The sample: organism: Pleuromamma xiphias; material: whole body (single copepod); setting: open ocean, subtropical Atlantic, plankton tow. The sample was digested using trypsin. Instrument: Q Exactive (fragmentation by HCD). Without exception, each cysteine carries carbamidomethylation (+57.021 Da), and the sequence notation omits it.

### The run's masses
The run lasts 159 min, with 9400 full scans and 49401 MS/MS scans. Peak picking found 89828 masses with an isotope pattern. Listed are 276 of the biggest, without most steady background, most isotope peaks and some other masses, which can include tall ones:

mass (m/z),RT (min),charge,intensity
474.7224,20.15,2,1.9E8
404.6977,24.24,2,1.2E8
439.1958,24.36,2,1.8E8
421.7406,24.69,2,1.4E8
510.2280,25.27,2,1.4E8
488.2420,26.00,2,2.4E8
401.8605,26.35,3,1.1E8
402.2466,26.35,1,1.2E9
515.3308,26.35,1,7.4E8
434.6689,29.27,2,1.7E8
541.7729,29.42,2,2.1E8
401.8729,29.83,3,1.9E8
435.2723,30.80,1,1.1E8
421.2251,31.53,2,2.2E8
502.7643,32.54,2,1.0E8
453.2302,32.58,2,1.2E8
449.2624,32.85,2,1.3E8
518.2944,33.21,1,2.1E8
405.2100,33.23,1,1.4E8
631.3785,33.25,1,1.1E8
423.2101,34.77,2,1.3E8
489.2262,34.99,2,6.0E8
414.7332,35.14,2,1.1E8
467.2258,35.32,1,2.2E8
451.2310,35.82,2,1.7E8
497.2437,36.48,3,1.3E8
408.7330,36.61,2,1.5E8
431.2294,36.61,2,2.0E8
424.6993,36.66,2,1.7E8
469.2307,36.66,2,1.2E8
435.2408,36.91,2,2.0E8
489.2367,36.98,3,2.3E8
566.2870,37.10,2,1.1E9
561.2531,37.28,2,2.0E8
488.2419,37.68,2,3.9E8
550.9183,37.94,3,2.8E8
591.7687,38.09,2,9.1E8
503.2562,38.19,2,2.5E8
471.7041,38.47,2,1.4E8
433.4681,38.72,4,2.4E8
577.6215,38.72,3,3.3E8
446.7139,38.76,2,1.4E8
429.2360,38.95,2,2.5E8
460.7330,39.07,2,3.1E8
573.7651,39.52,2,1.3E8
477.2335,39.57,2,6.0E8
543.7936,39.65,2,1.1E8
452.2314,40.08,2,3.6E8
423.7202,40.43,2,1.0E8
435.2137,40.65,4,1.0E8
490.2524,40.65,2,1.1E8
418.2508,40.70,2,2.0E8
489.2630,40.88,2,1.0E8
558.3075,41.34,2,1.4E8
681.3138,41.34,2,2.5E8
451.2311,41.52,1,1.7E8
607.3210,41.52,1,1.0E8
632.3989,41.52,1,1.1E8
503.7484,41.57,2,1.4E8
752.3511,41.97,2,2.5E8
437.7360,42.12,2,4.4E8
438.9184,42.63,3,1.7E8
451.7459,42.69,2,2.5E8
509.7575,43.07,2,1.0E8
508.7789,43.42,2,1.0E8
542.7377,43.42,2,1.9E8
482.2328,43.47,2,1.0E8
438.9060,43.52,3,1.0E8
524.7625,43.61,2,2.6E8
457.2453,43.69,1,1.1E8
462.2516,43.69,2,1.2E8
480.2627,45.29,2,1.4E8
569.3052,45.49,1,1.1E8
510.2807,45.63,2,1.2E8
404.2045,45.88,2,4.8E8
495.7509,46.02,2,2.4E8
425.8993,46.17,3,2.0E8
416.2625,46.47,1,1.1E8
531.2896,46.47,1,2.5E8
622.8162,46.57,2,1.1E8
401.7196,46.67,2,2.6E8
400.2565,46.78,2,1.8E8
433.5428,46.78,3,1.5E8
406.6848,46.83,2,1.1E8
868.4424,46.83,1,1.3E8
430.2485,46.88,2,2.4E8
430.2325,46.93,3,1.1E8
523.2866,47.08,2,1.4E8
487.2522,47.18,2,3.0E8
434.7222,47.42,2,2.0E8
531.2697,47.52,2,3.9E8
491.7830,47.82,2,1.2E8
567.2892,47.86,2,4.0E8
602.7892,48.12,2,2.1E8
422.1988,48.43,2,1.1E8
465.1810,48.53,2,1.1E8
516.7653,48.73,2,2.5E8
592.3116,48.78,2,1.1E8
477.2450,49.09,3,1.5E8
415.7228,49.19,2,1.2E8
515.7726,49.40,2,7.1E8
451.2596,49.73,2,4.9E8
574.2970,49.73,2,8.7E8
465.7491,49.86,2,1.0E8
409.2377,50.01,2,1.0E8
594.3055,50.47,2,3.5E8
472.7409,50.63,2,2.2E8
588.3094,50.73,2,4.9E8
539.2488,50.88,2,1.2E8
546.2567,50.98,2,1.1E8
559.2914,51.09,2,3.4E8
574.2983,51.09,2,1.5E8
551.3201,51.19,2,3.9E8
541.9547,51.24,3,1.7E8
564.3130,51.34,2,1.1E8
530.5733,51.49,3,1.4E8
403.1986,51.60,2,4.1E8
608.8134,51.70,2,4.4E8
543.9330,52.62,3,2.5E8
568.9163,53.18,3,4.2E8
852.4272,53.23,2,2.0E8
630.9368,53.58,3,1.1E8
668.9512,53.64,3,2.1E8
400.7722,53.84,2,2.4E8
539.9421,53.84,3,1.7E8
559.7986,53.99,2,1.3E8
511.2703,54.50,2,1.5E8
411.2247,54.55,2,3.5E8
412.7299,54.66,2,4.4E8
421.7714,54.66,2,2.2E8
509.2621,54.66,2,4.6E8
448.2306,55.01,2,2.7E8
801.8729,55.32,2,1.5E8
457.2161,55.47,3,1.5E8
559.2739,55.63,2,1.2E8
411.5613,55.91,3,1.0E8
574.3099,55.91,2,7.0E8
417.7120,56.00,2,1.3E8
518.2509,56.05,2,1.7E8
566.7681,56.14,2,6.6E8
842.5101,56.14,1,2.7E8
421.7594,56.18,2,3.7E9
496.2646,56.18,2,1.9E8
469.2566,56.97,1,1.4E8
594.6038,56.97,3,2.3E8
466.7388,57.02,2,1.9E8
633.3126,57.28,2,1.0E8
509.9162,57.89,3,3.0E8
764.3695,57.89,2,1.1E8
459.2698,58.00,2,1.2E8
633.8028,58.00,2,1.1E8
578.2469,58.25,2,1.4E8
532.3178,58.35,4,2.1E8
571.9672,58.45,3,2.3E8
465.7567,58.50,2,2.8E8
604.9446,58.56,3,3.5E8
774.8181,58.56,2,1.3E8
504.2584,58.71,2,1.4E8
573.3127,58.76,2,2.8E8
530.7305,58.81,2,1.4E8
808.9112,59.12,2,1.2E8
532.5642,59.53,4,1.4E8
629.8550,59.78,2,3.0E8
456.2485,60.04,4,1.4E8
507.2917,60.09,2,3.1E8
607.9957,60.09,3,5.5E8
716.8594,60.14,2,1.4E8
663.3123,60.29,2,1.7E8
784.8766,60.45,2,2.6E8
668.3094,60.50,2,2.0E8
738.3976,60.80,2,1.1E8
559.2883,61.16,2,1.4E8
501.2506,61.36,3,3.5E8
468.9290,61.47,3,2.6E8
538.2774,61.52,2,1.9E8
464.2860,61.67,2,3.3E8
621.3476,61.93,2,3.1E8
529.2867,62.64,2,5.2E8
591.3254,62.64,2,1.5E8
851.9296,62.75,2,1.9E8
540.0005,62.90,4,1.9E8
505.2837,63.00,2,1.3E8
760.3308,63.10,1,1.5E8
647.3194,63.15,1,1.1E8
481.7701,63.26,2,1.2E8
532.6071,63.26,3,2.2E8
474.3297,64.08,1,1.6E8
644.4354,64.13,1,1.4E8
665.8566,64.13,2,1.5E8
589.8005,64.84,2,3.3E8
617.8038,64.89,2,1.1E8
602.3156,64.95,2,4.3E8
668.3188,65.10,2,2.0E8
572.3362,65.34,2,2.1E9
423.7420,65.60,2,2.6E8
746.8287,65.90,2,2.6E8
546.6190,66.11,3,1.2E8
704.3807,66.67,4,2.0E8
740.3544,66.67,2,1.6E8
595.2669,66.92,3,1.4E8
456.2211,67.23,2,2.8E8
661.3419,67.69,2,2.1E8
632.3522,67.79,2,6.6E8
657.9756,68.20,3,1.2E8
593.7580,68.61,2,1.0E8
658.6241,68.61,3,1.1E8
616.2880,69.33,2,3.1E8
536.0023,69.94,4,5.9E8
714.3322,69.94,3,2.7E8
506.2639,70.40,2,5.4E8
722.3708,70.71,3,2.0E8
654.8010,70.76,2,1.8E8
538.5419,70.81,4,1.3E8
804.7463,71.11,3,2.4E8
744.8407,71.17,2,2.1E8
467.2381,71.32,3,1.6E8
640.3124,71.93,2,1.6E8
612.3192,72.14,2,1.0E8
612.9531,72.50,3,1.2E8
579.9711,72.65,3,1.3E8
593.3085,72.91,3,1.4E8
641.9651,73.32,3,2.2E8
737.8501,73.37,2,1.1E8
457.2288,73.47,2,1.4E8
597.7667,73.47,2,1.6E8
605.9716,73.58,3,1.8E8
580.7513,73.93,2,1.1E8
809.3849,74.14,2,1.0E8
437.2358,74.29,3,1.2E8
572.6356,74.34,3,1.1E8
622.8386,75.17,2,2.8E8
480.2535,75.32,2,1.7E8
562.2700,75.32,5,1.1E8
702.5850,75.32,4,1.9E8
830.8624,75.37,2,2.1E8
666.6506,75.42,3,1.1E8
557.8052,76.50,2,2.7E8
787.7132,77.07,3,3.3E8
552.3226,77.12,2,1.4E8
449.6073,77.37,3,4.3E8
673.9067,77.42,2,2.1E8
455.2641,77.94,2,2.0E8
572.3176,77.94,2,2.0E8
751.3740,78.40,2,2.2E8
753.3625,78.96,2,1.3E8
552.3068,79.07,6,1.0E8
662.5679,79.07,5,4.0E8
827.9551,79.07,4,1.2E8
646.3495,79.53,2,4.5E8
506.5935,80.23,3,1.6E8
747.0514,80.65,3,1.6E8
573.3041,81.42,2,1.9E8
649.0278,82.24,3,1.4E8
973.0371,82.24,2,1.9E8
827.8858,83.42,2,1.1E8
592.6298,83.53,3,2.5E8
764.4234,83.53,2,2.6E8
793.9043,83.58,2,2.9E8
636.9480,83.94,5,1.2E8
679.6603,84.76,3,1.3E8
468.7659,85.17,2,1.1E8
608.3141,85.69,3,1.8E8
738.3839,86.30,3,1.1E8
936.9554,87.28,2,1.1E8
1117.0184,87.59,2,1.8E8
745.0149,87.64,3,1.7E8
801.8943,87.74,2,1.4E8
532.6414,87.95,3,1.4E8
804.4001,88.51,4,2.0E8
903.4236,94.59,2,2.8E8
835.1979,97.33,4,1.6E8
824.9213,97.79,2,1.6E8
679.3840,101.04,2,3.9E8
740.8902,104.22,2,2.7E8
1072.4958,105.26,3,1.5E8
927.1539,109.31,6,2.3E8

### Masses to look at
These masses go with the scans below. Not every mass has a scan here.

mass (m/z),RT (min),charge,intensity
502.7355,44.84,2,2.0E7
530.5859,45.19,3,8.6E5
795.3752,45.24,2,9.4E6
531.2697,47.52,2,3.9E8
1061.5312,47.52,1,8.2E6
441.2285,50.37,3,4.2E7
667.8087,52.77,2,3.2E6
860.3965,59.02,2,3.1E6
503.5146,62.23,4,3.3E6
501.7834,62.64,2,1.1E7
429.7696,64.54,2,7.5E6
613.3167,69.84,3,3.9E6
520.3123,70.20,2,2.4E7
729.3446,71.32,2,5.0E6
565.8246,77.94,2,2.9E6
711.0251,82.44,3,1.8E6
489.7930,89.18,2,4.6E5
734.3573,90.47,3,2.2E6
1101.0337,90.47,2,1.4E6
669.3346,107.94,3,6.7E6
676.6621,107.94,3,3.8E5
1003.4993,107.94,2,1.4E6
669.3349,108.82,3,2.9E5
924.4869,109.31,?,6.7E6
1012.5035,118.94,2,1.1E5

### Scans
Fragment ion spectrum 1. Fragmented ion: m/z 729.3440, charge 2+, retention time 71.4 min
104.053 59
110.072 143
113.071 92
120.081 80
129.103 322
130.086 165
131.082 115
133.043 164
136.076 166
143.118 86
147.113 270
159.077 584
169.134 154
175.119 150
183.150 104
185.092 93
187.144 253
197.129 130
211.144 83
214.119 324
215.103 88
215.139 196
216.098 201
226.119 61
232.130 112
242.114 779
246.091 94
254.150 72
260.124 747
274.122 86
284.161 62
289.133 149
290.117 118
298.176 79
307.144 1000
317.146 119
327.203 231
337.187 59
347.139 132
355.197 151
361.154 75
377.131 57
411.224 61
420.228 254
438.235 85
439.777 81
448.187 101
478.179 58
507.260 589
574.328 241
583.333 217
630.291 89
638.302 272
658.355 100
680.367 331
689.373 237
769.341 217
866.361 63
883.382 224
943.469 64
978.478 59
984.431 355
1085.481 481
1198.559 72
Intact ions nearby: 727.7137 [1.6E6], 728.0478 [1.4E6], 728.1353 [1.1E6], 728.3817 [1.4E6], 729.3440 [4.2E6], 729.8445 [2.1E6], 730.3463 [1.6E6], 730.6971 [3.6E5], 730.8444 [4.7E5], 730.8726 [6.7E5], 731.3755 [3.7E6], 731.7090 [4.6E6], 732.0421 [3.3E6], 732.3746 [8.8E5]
Proposed peptide: TGTLTTNMMSICK
ID confidence: firm
Fragment ions: [(147.11, "y1"), (307.14, "y2"), (420.23, "y3"), (507.26, "y4"), (638.30, "y5"), (769.34, "y6"), (883.38, "y7"), (984.43, "y8"), (1085.48, "y9"), (1198.56, "y10"), (159.08, "b2"), (260.12, "b3"), (129.10, "y1-H2O"), (130.09, "y1-NH3"), (289.13, "y2-H2O"), (290.12, "y2-NH3"), (866.36, "y7-NH3"), (242.11, "b3-H2O"), (355.20, "b4-H2O"), (131.08, "a2"), (232.13, "a3"), (187.14, "TL-CO internal"), (197.13, "TL-H2O internal"), (215.14, "TL internal"), (216.10, "TN internal"), (246.09, "NM internal"), (274.12, "IC internal"), (317.15, "TTN internal"), (347.14, "TNM internal"), (361.15, "SIC internal"), (377.13, "NMM internal"), (448.19, "TTNM internal"), (478.18, "TNMM internal"), (104.05, "imm. M"), (133.04, "imm. C(cam)")]

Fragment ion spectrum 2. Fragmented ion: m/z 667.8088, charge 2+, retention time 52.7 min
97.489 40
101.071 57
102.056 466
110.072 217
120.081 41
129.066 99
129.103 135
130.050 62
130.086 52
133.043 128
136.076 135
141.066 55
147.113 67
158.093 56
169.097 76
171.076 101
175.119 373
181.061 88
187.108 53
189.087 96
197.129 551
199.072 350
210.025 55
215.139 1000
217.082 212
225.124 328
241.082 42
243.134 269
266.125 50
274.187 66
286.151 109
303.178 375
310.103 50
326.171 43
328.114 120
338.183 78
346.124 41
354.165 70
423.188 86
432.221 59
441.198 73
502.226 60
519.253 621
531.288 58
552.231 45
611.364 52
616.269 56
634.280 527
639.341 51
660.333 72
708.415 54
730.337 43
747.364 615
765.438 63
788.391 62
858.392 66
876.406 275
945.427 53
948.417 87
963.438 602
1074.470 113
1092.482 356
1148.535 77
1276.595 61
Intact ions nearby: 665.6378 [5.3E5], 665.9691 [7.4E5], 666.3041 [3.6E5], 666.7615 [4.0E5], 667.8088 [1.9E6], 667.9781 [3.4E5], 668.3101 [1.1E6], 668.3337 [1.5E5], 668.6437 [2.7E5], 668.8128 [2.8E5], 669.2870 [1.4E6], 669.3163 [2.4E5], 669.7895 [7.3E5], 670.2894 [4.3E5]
Proposed peptide: ELESELDSEQR
ID confidence: firm
Fragment ions: [(175.12, "y1"), (303.18, "y2"), (432.22, "y3"), (519.25, "y4"), (634.28, "y5"), (747.36, "y6"), (876.41, "y7"), (963.44, "y8"), (1092.48, "y9"), (243.13, "b2"), (158.09, "y1-NH3"), (286.15, "y2-NH3"), (502.23, "y4-NH3"), (616.27, "y5-H2O"), (730.34, "y6-NH3"), (858.39, "y7-H2O"), (945.43, "y8-H2O"), (1074.47, "y9-H2O"), (225.12, "b2-H2O"), (354.17, "b3-H2O"), (441.20, "b4-H2O"), (102.06, "a1"), (215.14, "a2"), (189.09, "ES-CO internal"), (199.07, "ES-H2O internal"), (217.08, "ES internal"), (328.11, "ESE-H2O internal"), (346.12, "ESE internal"), (101.07, "imm. Q")]

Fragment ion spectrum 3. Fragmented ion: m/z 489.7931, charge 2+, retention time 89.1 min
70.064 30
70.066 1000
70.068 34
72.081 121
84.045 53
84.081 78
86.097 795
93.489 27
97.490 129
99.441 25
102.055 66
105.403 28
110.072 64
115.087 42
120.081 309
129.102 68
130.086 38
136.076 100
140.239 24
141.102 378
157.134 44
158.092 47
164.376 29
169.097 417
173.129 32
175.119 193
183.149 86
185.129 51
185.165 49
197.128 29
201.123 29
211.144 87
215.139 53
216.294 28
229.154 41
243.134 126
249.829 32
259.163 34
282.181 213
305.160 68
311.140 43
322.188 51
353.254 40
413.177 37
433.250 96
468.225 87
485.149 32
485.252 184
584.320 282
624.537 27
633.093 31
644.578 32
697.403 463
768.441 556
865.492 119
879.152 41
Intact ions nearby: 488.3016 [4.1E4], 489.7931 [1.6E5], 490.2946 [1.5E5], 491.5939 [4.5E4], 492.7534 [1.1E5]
Proposed peptide: LPALVYFR
ID confidence: firm
Fragment ions: [(175.12, "y1"), (322.19, "y2"), (485.25, "y3"), (584.32, "y4"), (697.40, "y5"), (768.44, "y6"), (865.49, "y7"), (433.25, "y7++"), (211.14, "b2"), (282.18, "b3"), (158.09, "y1-NH3"), (305.16, "y2-NH3"), (468.23, "y3-NH3"), (183.15, "a2"), (141.10, "PA-CO internal"), (157.13, "AL-CO internal"), (169.10, "PA internal"), (185.13, "AL internal"), (311.14, "YF internal"), (70.07, "imm. P"), (72.08, "imm. V"), (86.10, "imm. L/I"), (120.08, "imm. F"), (136.08, "imm. Y")]

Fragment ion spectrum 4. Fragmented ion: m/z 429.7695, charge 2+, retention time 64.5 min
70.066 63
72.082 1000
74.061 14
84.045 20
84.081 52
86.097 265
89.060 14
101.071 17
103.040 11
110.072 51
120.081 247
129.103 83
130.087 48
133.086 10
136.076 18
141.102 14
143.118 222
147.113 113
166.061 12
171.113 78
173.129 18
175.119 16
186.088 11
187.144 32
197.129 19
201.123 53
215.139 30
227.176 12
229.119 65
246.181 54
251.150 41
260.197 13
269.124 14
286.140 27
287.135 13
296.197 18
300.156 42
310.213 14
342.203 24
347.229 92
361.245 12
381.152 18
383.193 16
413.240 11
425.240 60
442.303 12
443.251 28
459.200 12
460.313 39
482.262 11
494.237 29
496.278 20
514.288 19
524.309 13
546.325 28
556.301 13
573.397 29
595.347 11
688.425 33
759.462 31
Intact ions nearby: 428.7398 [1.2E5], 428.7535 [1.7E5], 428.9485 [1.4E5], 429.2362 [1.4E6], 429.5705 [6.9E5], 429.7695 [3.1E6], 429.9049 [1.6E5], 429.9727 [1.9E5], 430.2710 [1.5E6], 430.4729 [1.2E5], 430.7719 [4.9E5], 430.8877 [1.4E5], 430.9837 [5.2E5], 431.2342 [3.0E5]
Proposed peptide: VADILTVK
ID confidence: firm
Fragment ions: [(147.11, "y1"), (246.18, "y2"), (347.23, "y3"), (460.31, "y4"), (573.40, "y5"), (688.43, "y6"), (759.46, "y7"), (171.11, "b2"), (286.14, "b3"), (129.10, "y1-H2O"), (130.09, "y1-NH3"), (442.30, "y4-H2O"), (595.35, "b6-H2O"), (143.12, "a2"), (173.13, "TV-CO internal"), (187.14, "LT-CO internal"), (197.13, "LT-H2O internal"), (201.12, "TV internal"), (215.14, "LT internal"), (227.18, "IL internal"), (229.12, "DI internal"), (300.16, "ADI internal"), (342.20, "DIL internal"), (413.24, "ADIL internal"), (443.25, "DILT internal"), (72.08, "imm. V"), (74.06, "imm. T"), (84.08, "imm. K-NH3"), (86.10, "imm. L/I")]

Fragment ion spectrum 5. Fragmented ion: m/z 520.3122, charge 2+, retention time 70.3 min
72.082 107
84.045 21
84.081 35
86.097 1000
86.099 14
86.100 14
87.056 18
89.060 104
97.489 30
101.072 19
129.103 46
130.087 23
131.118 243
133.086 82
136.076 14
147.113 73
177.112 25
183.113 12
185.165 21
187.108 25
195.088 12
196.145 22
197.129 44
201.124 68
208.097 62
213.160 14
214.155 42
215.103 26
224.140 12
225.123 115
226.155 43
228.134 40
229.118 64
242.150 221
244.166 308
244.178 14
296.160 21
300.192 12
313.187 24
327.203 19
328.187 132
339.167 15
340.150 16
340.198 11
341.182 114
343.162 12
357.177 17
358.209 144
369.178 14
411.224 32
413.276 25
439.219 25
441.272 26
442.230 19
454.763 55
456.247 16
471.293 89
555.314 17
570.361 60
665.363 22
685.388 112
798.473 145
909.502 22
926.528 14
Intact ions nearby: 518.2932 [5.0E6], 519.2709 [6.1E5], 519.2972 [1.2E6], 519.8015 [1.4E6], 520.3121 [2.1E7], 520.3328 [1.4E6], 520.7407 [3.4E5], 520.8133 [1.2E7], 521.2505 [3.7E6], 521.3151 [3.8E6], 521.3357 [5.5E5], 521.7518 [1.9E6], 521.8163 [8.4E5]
Proposed peptide: IQLDVINPK
ID confidence: firm
Fragment ions: [(147.11, "y1"), (244.17, "y2"), (358.21, "y3"), (471.29, "y4"), (570.36, "y5"), (685.39, "y6"), (798.47, "y7"), (926.53, "y8"), (242.15, "b2"), (129.10, "y1-H2O"), (130.09, "y1-NH3"), (226.16, "y2-H2O"), (340.20, "y3-H2O"), (341.18, "y3-NH3"), (909.50, "y8-NH3"), (454.76, "y8-H2O++"), (224.14, "b2-H2O"), (225.12, "b2-NH3"), (214.16, "a2"), (185.17, "VI-CO internal"), (187.11, "DV-CO internal"), (201.12, "LD-CO internal"), (213.16, "VI internal"), (215.10, "DV internal"), (228.13, "IN internal"), (229.12, "LD internal"), (327.20, "VIN internal"), (328.19, "LDV internal"), (357.18, "QLD internal"), (441.27, "LDVI internal"), (442.23, "DVIN internal"), (456.25, "QLDV internal"), (72.08, "imm. V"), (84.05, "imm. Q-NH3"), (84.08, "imm. K-NH3"), (86.10, "imm. L/I"), (87.06, "imm. N"), (101.07, "imm. Q")]

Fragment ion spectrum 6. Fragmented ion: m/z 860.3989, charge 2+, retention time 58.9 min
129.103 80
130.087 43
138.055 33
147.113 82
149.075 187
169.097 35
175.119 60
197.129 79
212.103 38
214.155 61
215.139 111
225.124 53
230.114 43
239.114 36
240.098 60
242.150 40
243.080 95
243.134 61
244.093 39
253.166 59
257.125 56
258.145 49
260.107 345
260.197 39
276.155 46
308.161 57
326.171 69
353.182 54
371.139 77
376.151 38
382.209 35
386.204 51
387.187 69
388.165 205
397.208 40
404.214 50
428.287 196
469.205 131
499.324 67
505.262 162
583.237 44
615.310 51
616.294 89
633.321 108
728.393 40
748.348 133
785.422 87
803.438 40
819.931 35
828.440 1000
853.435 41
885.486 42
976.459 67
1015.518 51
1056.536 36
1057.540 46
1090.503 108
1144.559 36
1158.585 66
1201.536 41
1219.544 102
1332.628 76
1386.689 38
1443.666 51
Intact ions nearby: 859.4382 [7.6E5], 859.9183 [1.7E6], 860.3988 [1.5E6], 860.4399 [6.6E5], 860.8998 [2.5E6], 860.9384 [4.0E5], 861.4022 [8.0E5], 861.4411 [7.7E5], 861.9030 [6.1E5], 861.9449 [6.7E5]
Proposed peptide: MQQLENDLDQTQEK
ID confidence: firm
Fragment ions: [(147.11, "y1"), (276.16, "y2"), (404.21, "y3"), (505.26, "y4"), (633.32, "y5"), (748.35, "y6"), (976.46, "y8"), (1090.50, "y9"), (1219.54, "y10"), (1332.63, "y11"), (260.11, "b2"), (388.17, "b3"), (129.10, "y1-H2O"), (130.09, "y1-NH3"), (258.15, "y2-H2O"), (386.20, "y3-H2O"), (387.19, "y3-NH3"), (615.31, "y5-H2O"), (616.29, "y5-NH3"), (1201.54, "y10-H2O"), (1443.67, "y12-NH3"), (243.08, "b2-NH3"), (371.14, "b3-NH3")]

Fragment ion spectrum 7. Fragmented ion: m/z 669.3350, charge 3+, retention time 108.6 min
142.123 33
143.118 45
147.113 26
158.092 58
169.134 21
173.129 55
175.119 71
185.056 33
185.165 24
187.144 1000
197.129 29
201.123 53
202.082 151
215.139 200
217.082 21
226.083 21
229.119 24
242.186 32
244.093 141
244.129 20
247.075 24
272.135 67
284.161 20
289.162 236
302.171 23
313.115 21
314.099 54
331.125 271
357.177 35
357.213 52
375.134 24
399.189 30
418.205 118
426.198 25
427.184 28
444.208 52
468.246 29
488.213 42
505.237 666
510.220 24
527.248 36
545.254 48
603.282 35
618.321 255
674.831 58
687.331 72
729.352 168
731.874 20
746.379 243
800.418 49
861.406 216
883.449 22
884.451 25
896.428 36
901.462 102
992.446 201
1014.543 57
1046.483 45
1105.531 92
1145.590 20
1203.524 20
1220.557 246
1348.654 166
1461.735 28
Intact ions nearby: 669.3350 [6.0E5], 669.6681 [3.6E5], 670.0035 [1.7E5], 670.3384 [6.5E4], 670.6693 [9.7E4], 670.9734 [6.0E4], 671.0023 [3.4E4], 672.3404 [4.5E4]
Proposed peptide: TLSNEIKDIMDQISEGGR
ID confidence: firm
Fragment ions: [(175.12, "y1"), (289.16, "y3"), (418.21, "y4"), (505.24, "y5"), (618.32, "y6"), (746.38, "y7"), (861.41, "y8"), (992.45, "y9"), (1105.53, "y10"), (1220.56, "y11"), (1348.65, "y12"), (674.83, "y12++"), (1461.74, "y13"), (896.43, "y16++"), (215.14, "b2"), (302.17, "b3"), (545.25, "b5"), (901.46, "b8"), (1014.54, "b9"), (1145.59, "b10"), (158.09, "y1-NH3"), (272.14, "y3-NH3"), (488.21, "y5-NH3"), (729.35, "y7-NH3"), (1203.52, "y11-NH3"), (197.13, "b2-H2O"), (284.16, "b3-H2O"), (399.19, "b4-NH3"), (527.25, "b5-H2O"), (883.45, "b8-H2O"), (187.14, "a2"), (173.13, "LS-CO internal"), (201.12, "LS internal"), (202.08, "SN internal"), (217.08, "SE internal"), (226.08, "NE-H2O internal"), (229.12, "DI internal"), (242.19, "IK internal"), (244.09, "NE internal"), (244.13, "KD internal"), (247.08, "MD internal"), (313.12, "SNE-H2O internal"), (331.13, "SNE internal"), (357.18, "NEI internal"), (357.21, "IKD internal"), (375.13, "MDQ internal"), (444.21, "LSNE internal")]

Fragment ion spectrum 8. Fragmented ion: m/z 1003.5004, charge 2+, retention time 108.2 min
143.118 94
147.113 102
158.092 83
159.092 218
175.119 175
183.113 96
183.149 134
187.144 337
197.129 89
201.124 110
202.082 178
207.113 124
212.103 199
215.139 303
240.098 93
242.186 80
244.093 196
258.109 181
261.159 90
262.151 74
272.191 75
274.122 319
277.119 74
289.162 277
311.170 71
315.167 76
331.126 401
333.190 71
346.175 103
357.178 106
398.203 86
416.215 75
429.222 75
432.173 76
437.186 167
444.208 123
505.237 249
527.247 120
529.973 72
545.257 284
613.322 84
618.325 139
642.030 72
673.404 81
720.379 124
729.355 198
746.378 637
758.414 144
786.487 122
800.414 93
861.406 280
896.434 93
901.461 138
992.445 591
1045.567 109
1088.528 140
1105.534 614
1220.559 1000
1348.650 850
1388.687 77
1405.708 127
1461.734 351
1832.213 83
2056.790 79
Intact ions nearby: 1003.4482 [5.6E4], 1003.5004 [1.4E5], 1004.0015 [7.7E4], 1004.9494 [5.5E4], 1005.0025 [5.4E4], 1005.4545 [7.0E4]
The same neutral mass as scan 7, at another charge and at about the same time. Recurring here: scan 7's y7, y8, y9, y10, y11, y12, y13 and y16++.
Proposed peptide: TLSNEIKDIMDQISEGGR
ID confidence: firm
Fragment ions: [(175.12, "y1"), (289.16, "y3"), (505.24, "y5"), (618.33, "y6"), (746.38, "y7"), (861.41, "y8"), (992.45, "y9"), (1105.53, "y10"), (1220.56, "y11"), (1348.65, "y12"), (1461.73, "y13"), (896.43, "y16++"), (215.14, "b2"), (416.22, "b4"), (545.26, "b5"), (901.46, "b8"), (1388.69, "b12"), (158.09, "y1-NH3"), (729.36, "y7-NH3"), (197.13, "b2-H2O"), (398.20, "b4-H2O"), (527.25, "b5-H2O"), (187.14, "a2"), (183.11, "LS-H2O internal"), (201.12, "LS internal"), (202.08, "SN internal"), (242.19, "IK internal"), (244.09, "NE internal"), (315.17, "LSN internal"), (331.13, "SNE internal"), (357.18, "NEI internal"), (444.21, "LSNE internal")]

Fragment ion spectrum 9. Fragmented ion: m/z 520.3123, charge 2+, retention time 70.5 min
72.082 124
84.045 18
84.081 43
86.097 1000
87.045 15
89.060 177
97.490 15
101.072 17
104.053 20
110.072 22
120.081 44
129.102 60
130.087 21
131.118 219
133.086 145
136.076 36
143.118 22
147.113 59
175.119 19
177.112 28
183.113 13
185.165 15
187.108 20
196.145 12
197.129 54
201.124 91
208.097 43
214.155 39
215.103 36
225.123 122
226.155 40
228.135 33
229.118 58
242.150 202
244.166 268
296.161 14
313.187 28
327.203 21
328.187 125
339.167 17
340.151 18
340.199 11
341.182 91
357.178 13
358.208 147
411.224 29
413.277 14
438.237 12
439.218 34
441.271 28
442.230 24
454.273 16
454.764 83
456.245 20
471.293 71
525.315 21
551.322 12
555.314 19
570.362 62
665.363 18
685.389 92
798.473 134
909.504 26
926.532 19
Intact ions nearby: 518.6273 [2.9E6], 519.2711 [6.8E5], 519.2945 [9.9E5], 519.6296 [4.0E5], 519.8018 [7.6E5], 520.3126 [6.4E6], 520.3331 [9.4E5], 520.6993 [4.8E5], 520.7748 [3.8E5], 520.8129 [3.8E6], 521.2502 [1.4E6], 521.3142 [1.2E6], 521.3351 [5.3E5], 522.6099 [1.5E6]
Same precursor as scan 5 and at about the same time. The peaks in common include that scan's y1, y2, y3, y4, y5, y6, y7 and y8.
Proposed peptide: IQLDVINPK
ID confidence: firm
Fragment ions: [(147.11, "y1"), (244.17, "y2"), (358.21, "y3"), (471.29, "y4"), (570.36, "y5"), (685.39, "y6"), (798.47, "y7"), (926.53, "y8"), (242.15, "b2"), (129.10, "y1-H2O"), (130.09, "y1-NH3"), (226.16, "y2-H2O"), (340.20, "y3-H2O"), (341.18, "y3-NH3"), (909.50, "y8-NH3"), (454.76, "y8-H2O++"), (225.12, "b2-NH3"), (551.32, "b5-H2O"), (214.16, "a2"), (187.11, "DV-CO internal"), (201.12, "LD-CO internal"), (215.10, "DV internal"), (228.14, "IN internal"), (229.12, "LD internal"), (327.20, "VIN internal"), (328.19, "LDV internal"), (357.18, "QLD internal"), (441.27, "LDVI internal"), (442.23, "DVIN internal"), (456.25, "QLDV internal"), (72.08, "imm. V"), (84.05, "imm. Q-NH3"), (84.08, "imm. K-NH3"), (86.10, "imm. L/I"), (101.07, "imm. Q")]

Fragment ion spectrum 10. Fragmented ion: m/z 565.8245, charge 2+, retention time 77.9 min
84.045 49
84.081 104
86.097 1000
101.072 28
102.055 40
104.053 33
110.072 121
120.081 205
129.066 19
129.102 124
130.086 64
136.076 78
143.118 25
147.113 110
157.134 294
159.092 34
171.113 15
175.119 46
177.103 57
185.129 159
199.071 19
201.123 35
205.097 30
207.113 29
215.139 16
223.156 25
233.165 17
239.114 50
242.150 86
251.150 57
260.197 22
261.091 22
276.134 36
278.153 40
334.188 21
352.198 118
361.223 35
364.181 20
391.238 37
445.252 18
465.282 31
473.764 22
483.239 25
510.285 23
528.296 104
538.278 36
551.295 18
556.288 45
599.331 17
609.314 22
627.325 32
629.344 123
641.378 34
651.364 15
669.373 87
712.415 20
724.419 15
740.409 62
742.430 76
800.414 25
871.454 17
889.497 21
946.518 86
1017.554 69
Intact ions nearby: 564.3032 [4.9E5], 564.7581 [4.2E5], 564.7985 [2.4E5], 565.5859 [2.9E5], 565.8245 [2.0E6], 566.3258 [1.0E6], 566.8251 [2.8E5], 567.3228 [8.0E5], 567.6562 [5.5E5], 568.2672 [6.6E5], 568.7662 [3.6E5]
Proposed peptide: IAGFITHLMK
ID confidence: firm
Fragment ions: [(147.11, "y1"), (278.15, "y2"), (391.24, "y3"), (528.30, "y4"), (629.34, "y5"), (742.43, "y6"), (889.50, "y7"), (445.25, "y7++"), (946.52, "y8"), (473.76, "y8++"), (1017.55, "y9"), (185.13, "b2"), (242.15, "b3"), (740.41, "b7"), (129.10, "y1-H2O"), (130.09, "y1-NH3"), (510.29, "y4-H2O"), (724.42, "y6-H2O"), (157.13, "a2"), (712.42, "a7"), (101.07, "AG-CO internal"), (129.07, "AG internal"), (177.10, "GF-CO internal"), (205.10, "GF internal"), (215.14, "IT internal"), (223.16, "HL-CO internal"), (239.11, "TH internal"), (251.15, "HL internal"), (276.13, "AGF internal"), (334.19, "ITH-H2O internal"), (352.20, "ITH internal"), (465.28, "ITHL internal"), (483.24, "THLM internal"), (84.08, "imm. K-NH3"), (86.10, "imm. L/I"), (104.05, "imm. M"), (110.07, "imm. H"), (120.08, "imm. F")]

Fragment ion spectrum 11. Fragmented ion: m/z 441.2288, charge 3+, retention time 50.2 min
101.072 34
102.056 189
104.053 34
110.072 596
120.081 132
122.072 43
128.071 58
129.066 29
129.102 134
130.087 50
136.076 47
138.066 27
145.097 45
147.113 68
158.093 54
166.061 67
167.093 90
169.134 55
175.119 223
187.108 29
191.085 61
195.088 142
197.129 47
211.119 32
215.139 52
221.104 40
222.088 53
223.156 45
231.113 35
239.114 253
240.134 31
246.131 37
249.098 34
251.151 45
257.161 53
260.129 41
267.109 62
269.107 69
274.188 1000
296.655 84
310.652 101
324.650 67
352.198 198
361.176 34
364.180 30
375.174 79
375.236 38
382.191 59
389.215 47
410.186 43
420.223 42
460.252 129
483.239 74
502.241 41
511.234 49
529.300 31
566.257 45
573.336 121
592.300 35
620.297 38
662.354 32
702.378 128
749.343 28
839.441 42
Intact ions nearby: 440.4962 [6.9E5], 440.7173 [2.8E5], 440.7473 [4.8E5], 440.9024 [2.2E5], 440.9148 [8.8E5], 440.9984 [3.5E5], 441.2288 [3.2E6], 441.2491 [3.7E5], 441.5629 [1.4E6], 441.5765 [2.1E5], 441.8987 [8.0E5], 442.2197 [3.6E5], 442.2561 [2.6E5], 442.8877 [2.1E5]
Proposed peptide: unassigned

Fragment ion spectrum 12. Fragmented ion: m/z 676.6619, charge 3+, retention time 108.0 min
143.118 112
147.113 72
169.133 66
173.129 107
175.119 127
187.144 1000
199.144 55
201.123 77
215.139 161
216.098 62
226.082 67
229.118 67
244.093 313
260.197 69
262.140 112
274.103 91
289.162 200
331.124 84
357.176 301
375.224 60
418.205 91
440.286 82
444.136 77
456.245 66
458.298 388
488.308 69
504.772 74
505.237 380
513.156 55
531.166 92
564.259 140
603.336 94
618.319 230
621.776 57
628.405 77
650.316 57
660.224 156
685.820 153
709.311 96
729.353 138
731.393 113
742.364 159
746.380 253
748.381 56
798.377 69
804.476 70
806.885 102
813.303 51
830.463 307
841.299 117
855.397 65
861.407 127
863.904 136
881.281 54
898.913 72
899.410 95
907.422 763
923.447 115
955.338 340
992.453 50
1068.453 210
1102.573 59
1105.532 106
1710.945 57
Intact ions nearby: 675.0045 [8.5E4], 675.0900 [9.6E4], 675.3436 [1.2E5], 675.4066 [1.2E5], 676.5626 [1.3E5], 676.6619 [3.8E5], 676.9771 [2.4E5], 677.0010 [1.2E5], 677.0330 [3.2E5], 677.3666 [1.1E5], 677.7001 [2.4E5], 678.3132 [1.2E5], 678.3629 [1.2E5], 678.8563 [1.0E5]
Relative to scan 8, this peptide measures about 21.98 Da heavier. Recurring here: that scan's y1, y3, y5, y6, y7, y8, y9 and y10. Moved by the same mass, divided by the ion's charge: that scan's b8 to 923.45, y16++ to 907.42.
Proposed peptide: TLSNEIKDIMDQISEGGR plus a sodium ion in place of a proton (+21.982 Da), site not determined
ID confidence: good
Fragment ions: [(175.12, "y1"), (289.16, "y3"), (418.21, "y4"), (505.24, "y5"), (618.32, "y6"), (746.38, "y7"), (861.41, "y8"), (992.45, "y9"), (1105.53, "y10"), (621.78, "y11++"), (685.82, "y12++"), (742.36, "y13++"), (806.89, "y14++"), (863.90, "y15++"), (907.42, "y16++"), (215.14, "b2"), (923.45, "b8"), (729.35, "y7-NH3"), (798.38, "y14-NH3++"), (855.40, "y15-NH3++"), (187.14, "a2"), (173.13, "LS-CO internal"), (201.12, "LS internal"), (216.10, "NE-CO internal"), (226.08, "NE-H2O internal"), (244.09, "NE internal"), (274.10, "SEG internal"), (331.12, "SNE internal"), (357.18, "NEI internal")]

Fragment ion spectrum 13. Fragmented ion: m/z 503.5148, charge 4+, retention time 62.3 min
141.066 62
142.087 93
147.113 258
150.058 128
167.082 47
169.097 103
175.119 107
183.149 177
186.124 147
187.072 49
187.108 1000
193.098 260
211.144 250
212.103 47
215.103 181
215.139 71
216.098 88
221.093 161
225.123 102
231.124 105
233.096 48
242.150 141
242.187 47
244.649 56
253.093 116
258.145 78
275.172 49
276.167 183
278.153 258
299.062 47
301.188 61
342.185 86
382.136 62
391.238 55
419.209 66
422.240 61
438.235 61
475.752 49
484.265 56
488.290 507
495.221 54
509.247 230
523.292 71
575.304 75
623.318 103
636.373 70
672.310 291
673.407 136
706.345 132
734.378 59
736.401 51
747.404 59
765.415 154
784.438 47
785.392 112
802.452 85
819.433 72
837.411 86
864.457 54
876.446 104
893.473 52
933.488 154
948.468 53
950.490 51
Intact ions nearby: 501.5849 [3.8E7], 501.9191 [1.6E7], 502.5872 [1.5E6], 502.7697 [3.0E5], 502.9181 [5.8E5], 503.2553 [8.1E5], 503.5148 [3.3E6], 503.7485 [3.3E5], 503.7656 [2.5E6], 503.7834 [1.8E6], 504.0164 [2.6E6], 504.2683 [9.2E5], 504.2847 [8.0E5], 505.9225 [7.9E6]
Proposed peptide: SKLTYDELQ[+0.9840]QEGKPLMK isolated at M+2
ID confidence: tentative
Lower-ranked matches: SKLTYDELQQ[+0.9840]EGKPLMK isolated at M+2, tentative
Fragment ions for the leading candidate: [(147.11, "y1"), (278.15, "y2"), (391.24, "y3"), (488.29, "y4"), (244.65, "y4++"), (673.41, "y6"), (802.45, "y7"), (419.21, "b7++"), (950.49, "b8"), (784.44, "y7-H2O"), (342.19, "PLM internal")]

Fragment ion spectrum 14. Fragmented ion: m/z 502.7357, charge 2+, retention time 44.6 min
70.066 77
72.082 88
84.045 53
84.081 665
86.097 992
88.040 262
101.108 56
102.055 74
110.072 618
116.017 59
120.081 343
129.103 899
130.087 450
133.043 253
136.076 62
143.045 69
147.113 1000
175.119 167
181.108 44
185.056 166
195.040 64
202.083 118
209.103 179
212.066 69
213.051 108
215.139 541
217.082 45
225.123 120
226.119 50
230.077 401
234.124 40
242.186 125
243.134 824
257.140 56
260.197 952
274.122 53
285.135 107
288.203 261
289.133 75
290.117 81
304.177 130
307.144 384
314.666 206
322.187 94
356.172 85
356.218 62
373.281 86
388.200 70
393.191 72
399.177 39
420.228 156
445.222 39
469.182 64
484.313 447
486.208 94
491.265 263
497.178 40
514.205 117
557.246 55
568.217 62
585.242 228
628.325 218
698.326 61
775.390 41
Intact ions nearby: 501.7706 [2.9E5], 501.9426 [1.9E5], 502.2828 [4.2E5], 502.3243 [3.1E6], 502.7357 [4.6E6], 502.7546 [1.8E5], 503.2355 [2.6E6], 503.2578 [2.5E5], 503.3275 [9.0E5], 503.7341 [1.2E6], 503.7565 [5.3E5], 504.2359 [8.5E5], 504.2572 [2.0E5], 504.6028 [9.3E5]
Proposed peptide: DNFHALCK
ID confidence: firm
Fragment ions: [(147.11, "y1"), (307.14, "y2"), (420.23, "y3"), (491.27, "y4"), (628.33, "y5"), (314.67, "y5++"), (775.39, "y6"), (388.20, "y6++"), (445.22, "y7++"), (230.08, "b2"), (514.21, "b4"), (585.24, "b5"), (698.33, "b6"), (129.10, "y1-H2O"), (130.09, "y1-NH3"), (289.13, "y2-H2O"), (290.12, "y2-NH3"), (212.07, "b2-H2O"), (213.05, "b2-NH3"), (497.18, "b4-NH3"), (568.22, "b5-NH3"), (88.04, "a1"), (202.08, "a2"), (486.21, "a4"), (557.25, "a5"), (181.11, "HA-CO internal"), (209.10, "HA internal"), (257.14, "FH-CO internal"), (274.12, "LC internal"), (285.14, "FH internal"), (322.19, "HAL internal"), (356.17, "FHA internal"), (399.18, "NFH internal"), (84.08, "imm. K-NH3"), (86.10, "imm. L/I"), (101.11, "imm. K"), (110.07, "imm. H"), (120.08, "imm. F"), (133.04, "imm. C(cam)")]

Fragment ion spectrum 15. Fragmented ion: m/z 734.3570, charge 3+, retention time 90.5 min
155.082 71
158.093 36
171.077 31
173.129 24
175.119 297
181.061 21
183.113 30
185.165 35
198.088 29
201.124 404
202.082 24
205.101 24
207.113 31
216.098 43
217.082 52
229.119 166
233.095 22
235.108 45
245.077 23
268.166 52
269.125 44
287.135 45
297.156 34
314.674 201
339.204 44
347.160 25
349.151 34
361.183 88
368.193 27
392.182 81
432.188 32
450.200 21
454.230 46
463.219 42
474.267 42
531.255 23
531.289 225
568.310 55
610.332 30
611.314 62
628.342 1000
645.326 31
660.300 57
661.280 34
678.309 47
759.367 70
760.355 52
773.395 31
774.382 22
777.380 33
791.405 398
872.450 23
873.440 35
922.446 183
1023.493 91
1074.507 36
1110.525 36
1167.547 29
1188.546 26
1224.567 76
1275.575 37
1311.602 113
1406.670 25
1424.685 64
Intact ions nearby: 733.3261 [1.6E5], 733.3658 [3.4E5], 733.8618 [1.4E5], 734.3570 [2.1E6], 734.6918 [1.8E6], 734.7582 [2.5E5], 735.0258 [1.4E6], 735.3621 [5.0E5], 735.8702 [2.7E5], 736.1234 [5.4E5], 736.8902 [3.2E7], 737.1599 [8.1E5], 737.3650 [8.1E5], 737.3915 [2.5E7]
Proposed peptide: DLYANTVLSGGSTMYPGIADR
ID confidence: firm
Fragment ions: [(175.12, "y1"), (361.18, "y3"), (474.27, "y4"), (531.29, "y5"), (628.34, "y6"), (314.67, "y6++"), (791.41, "y7"), (922.45, "y8"), (1023.49, "y9"), (1110.53, "y10"), (1167.55, "y11"), (1224.57, "y12"), (1311.60, "y13"), (1424.69, "y14"), (229.12, "b2"), (392.18, "b3"), (463.22, "b4"), (678.31, "b6"), (777.38, "b7"), (158.09, "y1-NH3"), (610.33, "y6-H2O"), (611.31, "y6-NH3"), (773.40, "y7-H2O"), (774.38, "y7-NH3"), (1406.67, "y14-H2O"), (660.30, "b6-H2O"), (661.28, "b6-NH3"), (759.37, "b7-H2O"), (760.36, "b7-NH3"), (872.45, "b8-H2O"), (873.44, "b8-NH3"), (1074.51, "b11-NH3"), (201.12, "a2"), (155.08, "PG internal"), (198.09, "NT-H2O internal"), (202.08, "SGG internal"), (205.10, "TM-CO internal"), (207.11, "YA-CO internal"), (216.10, "NT internal"), (233.10, "TM internal"), (235.11, "YA internal"), (268.17, "PGI internal"), (269.13, "ANT-H2O internal"), (287.14, "ANT internal"), (339.20, "PGIA internal"), (349.15, "YAN internal"), (450.20, "YANT internal"), (454.23, "PGIAD internal")]

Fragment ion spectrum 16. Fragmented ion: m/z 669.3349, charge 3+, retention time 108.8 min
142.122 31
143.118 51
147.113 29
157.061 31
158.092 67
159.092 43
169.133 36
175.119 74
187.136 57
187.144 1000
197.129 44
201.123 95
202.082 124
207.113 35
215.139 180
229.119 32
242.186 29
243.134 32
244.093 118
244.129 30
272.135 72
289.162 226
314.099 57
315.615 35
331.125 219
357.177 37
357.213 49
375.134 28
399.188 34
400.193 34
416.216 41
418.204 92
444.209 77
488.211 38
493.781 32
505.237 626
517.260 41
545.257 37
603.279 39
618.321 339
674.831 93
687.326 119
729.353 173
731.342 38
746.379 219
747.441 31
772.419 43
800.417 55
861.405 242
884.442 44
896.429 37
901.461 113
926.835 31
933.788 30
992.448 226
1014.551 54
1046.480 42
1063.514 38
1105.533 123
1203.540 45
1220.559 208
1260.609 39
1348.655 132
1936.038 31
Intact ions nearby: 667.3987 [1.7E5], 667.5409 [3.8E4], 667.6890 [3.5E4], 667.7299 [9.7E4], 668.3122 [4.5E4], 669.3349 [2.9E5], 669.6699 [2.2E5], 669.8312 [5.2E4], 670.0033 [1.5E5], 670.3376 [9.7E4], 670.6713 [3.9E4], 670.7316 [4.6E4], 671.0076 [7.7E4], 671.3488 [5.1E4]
The same precursor as scan 7 and at about the same time. The peaks in common include that scan's y7, y8, y9, y10, y11, y12, y12++ and y16++.
Proposed peptide: TLSNEIKDIMDQISEGGR
ID confidence: firm
Fragment ions: [(175.12, "y1"), (289.16, "y3"), (418.20, "y4"), (505.24, "y5"), (618.32, "y6"), (746.38, "y7"), (861.41, "y8"), (992.45, "y9"), (1105.53, "y10"), (1220.56, "y11"), (1348.66, "y12"), (674.83, "y12++"), (896.43, "y16++"), (215.14, "b2"), (416.22, "b4"), (545.26, "b5"), (901.46, "b8"), (1014.55, "b9"), (1260.61, "b11"), (158.09, "y1-NH3"), (272.14, "y3-NH3"), (400.19, "y4-H2O"), (488.21, "y5-NH3"), (729.35, "y7-NH3"), (1203.54, "y11-NH3"), (197.13, "b2-H2O"), (399.19, "b4-NH3"), (884.44, "b8-NH3"), (187.14, "a2"), (517.26, "a5"), (201.12, "LS internal"), (202.08, "SN internal"), (229.12, "DI internal"), (242.19, "IK internal"), (243.13, "EI internal"), (244.09, "NE internal"), (244.13, "KD internal"), (331.13, "SNE internal"), (357.18, "NEI internal"), (357.21, "IKD internal"), (375.13, "MDQ internal"), (444.21, "LSNE internal")]

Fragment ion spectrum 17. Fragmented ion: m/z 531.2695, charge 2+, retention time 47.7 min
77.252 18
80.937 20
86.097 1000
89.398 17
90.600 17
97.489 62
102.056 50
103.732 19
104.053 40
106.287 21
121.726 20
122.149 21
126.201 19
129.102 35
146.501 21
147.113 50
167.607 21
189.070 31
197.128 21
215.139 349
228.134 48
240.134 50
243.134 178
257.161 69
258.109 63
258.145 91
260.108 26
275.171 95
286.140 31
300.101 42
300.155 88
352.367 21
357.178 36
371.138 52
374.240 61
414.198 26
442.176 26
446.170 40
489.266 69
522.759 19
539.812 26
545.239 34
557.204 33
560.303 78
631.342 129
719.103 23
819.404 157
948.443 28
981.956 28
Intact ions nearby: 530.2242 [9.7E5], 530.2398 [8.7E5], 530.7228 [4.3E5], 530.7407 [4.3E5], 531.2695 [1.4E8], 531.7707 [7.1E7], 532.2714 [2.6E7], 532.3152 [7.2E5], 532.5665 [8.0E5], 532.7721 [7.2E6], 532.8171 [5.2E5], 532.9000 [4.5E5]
Proposed peptide: IEGMAADVQK
ID confidence: firm
Fragment ions: [(147.11, "y1"), (275.17, "y2"), (374.24, "y3"), (489.27, "y4"), (560.30, "y5"), (631.34, "y6"), (819.40, "y8"), (948.44, "y9"), (243.13, "b2"), (300.16, "b3"), (129.10, "y1-H2O"), (257.16, "y2-H2O"), (258.15, "y2-NH3"), (215.14, "a2"), (522.76, "precursor-NH3++"), (189.07, "GM internal"), (228.13, "VQ internal"), (258.11, "AAD internal"), (260.11, "GMA internal"), (286.14, "ADV internal"), (357.18, "AADV internal"), (414.20, "ADVQ internal"), (86.10, "imm. L/I"), (102.06, "imm. E"), (104.05, "imm. M")]

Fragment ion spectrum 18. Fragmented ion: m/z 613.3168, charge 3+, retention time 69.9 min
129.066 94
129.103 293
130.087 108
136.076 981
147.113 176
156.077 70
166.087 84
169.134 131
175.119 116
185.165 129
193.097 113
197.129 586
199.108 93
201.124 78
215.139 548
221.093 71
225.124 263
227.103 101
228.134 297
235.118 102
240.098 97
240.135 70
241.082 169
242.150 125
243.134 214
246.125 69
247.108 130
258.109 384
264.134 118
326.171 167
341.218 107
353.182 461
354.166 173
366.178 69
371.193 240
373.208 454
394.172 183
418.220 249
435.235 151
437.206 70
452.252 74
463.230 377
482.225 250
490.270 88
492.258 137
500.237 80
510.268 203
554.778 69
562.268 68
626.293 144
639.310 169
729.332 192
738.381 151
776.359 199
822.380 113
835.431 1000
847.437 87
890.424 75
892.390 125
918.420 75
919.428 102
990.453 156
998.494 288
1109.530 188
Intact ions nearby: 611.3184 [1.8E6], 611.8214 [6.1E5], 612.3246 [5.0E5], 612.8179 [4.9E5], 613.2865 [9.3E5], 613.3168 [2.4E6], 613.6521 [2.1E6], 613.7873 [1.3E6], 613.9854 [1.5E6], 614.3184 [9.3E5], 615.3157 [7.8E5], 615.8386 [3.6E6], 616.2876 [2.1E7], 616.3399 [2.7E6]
Proposed peptide: no confident match

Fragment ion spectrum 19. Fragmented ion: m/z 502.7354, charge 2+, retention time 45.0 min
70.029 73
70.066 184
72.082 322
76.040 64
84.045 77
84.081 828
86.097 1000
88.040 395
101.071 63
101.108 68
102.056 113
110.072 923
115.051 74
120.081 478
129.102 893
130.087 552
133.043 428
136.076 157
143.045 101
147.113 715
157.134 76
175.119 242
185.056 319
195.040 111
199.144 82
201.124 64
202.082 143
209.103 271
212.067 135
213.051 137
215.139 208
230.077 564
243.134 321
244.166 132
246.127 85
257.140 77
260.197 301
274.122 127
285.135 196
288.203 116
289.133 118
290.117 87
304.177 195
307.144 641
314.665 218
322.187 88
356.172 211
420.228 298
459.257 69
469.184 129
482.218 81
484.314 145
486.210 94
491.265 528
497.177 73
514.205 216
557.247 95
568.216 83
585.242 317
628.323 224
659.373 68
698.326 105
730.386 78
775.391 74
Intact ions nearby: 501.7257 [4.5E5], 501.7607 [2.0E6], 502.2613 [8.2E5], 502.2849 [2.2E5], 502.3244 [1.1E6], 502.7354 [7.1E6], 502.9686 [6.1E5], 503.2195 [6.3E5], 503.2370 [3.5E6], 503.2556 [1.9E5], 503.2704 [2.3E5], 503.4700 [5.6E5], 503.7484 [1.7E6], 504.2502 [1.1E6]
The same precursor as scan 14 and at about the same time. Shared peaks include scan 14's b6, y1, y2, y3, y4, y5, y5++ and y6.
Proposed peptide: DNFHALCK
ID confidence: firm
Fragment ions: [(147.11, "y1"), (307.14, "y2"), (420.23, "y3"), (491.27, "y4"), (628.32, "y5"), (314.67, "y5++"), (775.39, "y6"), (230.08, "b2"), (514.21, "b4"), (585.24, "b5"), (698.33, "b6"), (129.10, "y1-H2O"), (130.09, "y1-NH3"), (289.13, "y2-H2O"), (290.12, "y2-NH3"), (212.07, "b2-H2O"), (213.05, "b2-NH3"), (497.18, "b4-NH3"), (568.22, "b5-NH3"), (88.04, "a1"), (202.08, "a2"), (486.21, "a4"), (557.25, "a5"), (209.10, "HA internal"), (246.13, "LC-CO internal"), (257.14, "FH-CO internal"), (274.12, "LC internal"), (285.14, "FH internal"), (322.19, "HAL internal"), (356.17, "FHA internal"), (482.22, "HALC internal"), (84.08, "imm. K-NH3"), (86.10, "imm. L/I"), (101.11, "imm. K"), (110.07, "imm. H"), (120.08, "imm. F"), (133.04, "imm. C(cam)")]

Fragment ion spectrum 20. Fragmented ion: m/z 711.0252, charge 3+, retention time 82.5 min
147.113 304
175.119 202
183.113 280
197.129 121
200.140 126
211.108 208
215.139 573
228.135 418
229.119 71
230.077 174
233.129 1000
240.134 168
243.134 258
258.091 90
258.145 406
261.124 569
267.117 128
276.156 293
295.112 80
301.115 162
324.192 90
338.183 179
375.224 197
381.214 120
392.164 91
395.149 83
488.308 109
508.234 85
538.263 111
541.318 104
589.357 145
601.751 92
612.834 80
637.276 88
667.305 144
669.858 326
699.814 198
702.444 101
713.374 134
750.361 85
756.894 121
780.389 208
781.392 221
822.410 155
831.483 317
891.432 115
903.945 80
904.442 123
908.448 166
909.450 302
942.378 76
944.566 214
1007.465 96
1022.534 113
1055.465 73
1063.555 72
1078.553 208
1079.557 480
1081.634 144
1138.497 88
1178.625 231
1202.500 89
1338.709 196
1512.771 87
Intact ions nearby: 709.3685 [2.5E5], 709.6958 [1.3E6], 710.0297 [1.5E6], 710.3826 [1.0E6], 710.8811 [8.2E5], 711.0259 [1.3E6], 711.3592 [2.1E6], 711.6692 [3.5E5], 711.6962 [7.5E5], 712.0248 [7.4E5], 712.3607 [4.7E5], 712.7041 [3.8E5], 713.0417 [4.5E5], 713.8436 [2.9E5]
Proposed peptide: INPYMSSPCHVE[+14.0157]VILTEK
ID confidence: tentative
Fragment ions: [(147.11, "y1"), (276.16, "y2"), (702.44, "y6"), (944.57, "y8"), (1081.63, "y9"), (541.32, "y9++"), (1338.71, "y11"), (669.86, "y11++"), (713.37, "y12++"), (1512.77, "y13"), (756.89, "y13++"), (822.41, "y14++"), (903.95, "y15++"), (228.14, "b2"), (258.15, "y2-H2O"), (211.11, "b2-NH3"), (200.14, "a2"), (392.16, "PYM internal"), (395.15, "PCH internal"), (637.28, "PCHVE[+14.0157] internal"), (904.44, "y15++ M+1")]

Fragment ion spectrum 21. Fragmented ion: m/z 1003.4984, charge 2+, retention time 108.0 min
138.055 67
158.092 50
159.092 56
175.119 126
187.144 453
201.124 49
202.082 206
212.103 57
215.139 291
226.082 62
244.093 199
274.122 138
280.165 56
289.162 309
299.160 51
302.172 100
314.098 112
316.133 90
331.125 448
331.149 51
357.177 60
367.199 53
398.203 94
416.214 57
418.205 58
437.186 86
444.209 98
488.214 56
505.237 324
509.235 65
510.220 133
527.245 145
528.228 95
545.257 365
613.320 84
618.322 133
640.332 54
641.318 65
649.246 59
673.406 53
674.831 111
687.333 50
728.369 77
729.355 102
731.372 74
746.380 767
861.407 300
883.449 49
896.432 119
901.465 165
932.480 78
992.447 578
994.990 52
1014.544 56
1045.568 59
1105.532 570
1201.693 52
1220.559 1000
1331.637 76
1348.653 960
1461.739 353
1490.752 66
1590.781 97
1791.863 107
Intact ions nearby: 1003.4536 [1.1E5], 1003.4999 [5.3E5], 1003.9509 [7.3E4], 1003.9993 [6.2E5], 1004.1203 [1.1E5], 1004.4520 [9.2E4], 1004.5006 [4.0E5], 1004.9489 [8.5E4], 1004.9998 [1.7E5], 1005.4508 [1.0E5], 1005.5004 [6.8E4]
The same neutral mass as scan 16, in a different charge state. The peaks in common include scan 16's y7, y8, y9, y10, y11, y12, y12++ and y16++.
Proposed peptide: TLSNEIKDIMDQISEGGR
ID confidence: firm
Fragment ions: [(175.12, "y1"), (289.16, "y3"), (418.21, "y4"), (505.24, "y5"), (618.32, "y6"), (746.38, "y7"), (861.41, "y8"), (992.45, "y9"), (1105.53, "y10"), (1220.56, "y11"), (1348.65, "y12"), (674.83, "y12++"), (1461.74, "y13"), (731.37, "y13++"), (1590.78, "y14"), (1791.86, "y16"), (896.43, "y16++"), (215.14, "b2"), (302.17, "b3"), (416.21, "b4"), (545.26, "b5"), (901.47, "b8"), (1014.54, "b9"), (158.09, "y1-NH3"), (488.21, "y5-NH3"), (728.37, "y7-H2O"), (729.36, "y7-NH3"), (1331.64, "y12-NH3"), (398.20, "b4-H2O"), (527.25, "b5-H2O"), (528.23, "b5-NH3"), (640.33, "b6-H2O"), (641.32, "b6-NH3"), (883.45, "b8-H2O"), (187.14, "a2"), (994.99, "precursor-NH3++"), (201.12, "LS internal"), (202.08, "SN internal"), (226.08, "NE-H2O internal"), (244.09, "NE internal"), (331.13, "SNE internal"), (357.18, "NEI internal"), (444.21, "LSNE internal")]

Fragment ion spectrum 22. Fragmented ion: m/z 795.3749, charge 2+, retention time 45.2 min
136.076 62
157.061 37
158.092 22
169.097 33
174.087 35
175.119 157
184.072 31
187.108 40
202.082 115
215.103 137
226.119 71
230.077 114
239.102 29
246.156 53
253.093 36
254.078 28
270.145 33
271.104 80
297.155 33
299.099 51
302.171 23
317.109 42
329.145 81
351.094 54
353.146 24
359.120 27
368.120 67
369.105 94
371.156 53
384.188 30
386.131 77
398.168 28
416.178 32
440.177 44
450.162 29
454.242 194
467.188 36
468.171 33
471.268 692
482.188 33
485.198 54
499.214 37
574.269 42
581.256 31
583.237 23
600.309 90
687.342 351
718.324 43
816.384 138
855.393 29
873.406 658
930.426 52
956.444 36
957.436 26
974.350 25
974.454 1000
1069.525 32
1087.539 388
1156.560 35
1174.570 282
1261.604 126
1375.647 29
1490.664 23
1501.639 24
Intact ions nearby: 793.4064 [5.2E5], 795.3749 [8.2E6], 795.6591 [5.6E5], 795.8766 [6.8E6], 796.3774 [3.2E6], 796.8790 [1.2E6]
Proposed peptide: VDNSSLTGEAEPQSR
ID confidence: firm
Fragment ions: [(175.12, "y1"), (687.34, "y6"), (816.38, "y7"), (873.41, "y8"), (1087.54, "y10"), (1174.57, "y11"), (1261.60, "y12"), (1375.65, "y13"), (1490.66, "y14"), (215.10, "b2"), (329.15, "b3"), (416.18, "b4"), (158.09, "y1-NH3"), (855.39, "y8-H2O"), (957.44, "y9-NH3"), (1069.53, "y10-H2O"), (1156.56, "y11-H2O"), (398.17, "b4-H2O"), (485.20, "b5-H2O"), (187.11, "a2"), (174.09, "NS-CO internal"), (184.07, "NS-H2O internal"), (202.08, "NS internal"), (226.12, "PQ internal"), (230.08, "DN internal"), (299.10, "DNS-H2O internal"), (302.17, "SLT internal"), (317.11, "DNS internal")]

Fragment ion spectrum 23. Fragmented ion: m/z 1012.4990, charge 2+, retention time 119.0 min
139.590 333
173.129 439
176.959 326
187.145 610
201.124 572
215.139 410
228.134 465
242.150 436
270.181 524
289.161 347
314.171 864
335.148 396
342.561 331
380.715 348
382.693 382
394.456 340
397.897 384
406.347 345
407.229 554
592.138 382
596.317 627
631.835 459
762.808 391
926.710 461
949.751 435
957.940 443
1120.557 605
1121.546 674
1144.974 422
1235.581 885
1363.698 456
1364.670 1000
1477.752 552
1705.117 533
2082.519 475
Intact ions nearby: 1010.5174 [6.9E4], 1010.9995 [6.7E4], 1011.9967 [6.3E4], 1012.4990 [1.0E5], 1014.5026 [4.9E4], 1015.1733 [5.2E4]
Proposed peptide: TLSNEIKDIM[+15.9949]DQISEGGR isolated at M+2
ID confidence: good
Fragment ions: [(289.16, "y3"), (1121.55, "y10"), (1364.67, "y12"), (1477.75, "y13"), (215.14, "b2"), (187.15, "a2")]

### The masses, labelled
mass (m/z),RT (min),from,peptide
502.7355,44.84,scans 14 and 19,DNFHALCK
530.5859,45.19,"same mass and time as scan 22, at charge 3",VDNSSLTGEAEPQSR
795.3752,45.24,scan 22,VDNSSLTGEAEPQSR
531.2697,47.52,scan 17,IEGMAADVQK
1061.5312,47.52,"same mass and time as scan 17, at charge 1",IEGMAADVQK
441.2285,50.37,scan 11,not assigned
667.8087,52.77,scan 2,ELESELDSEQR
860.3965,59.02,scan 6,MQQLENDLDQTQEK
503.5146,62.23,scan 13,SKLTYDELQ[+0.9840]QEGKPLMK isolated at M+2 (uncertain)
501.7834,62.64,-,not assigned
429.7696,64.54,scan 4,VADILTVK
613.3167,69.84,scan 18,not assigned
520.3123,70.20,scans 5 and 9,IQLDVINPK
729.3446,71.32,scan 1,TGTLTTNMMSICK
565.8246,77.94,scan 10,IAGFITHLMK
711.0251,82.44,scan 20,INPYMSSPCHVE[+14.0157]VILTEK (only a guess)
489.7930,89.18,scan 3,LPALVYFR
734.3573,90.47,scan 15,DLYANTVLSGGSTMYPGIADR
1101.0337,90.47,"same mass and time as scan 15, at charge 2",DLYANTVLSGGSTMYPGIADR
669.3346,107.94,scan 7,TLSNEIKDIMDQISEGGR
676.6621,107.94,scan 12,TLSNEIKDIMDQISEGGR with a sodium ion in place of a proton (+21.982 Da) (unlocalised)
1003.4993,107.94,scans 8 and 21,TLSNEIKDIMDQISEGGR
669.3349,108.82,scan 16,TLSNEIKDIMDQISEGGR
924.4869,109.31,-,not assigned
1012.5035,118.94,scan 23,TLSNEIKDIM[+15.9949]DQISEGGR isolated at M+2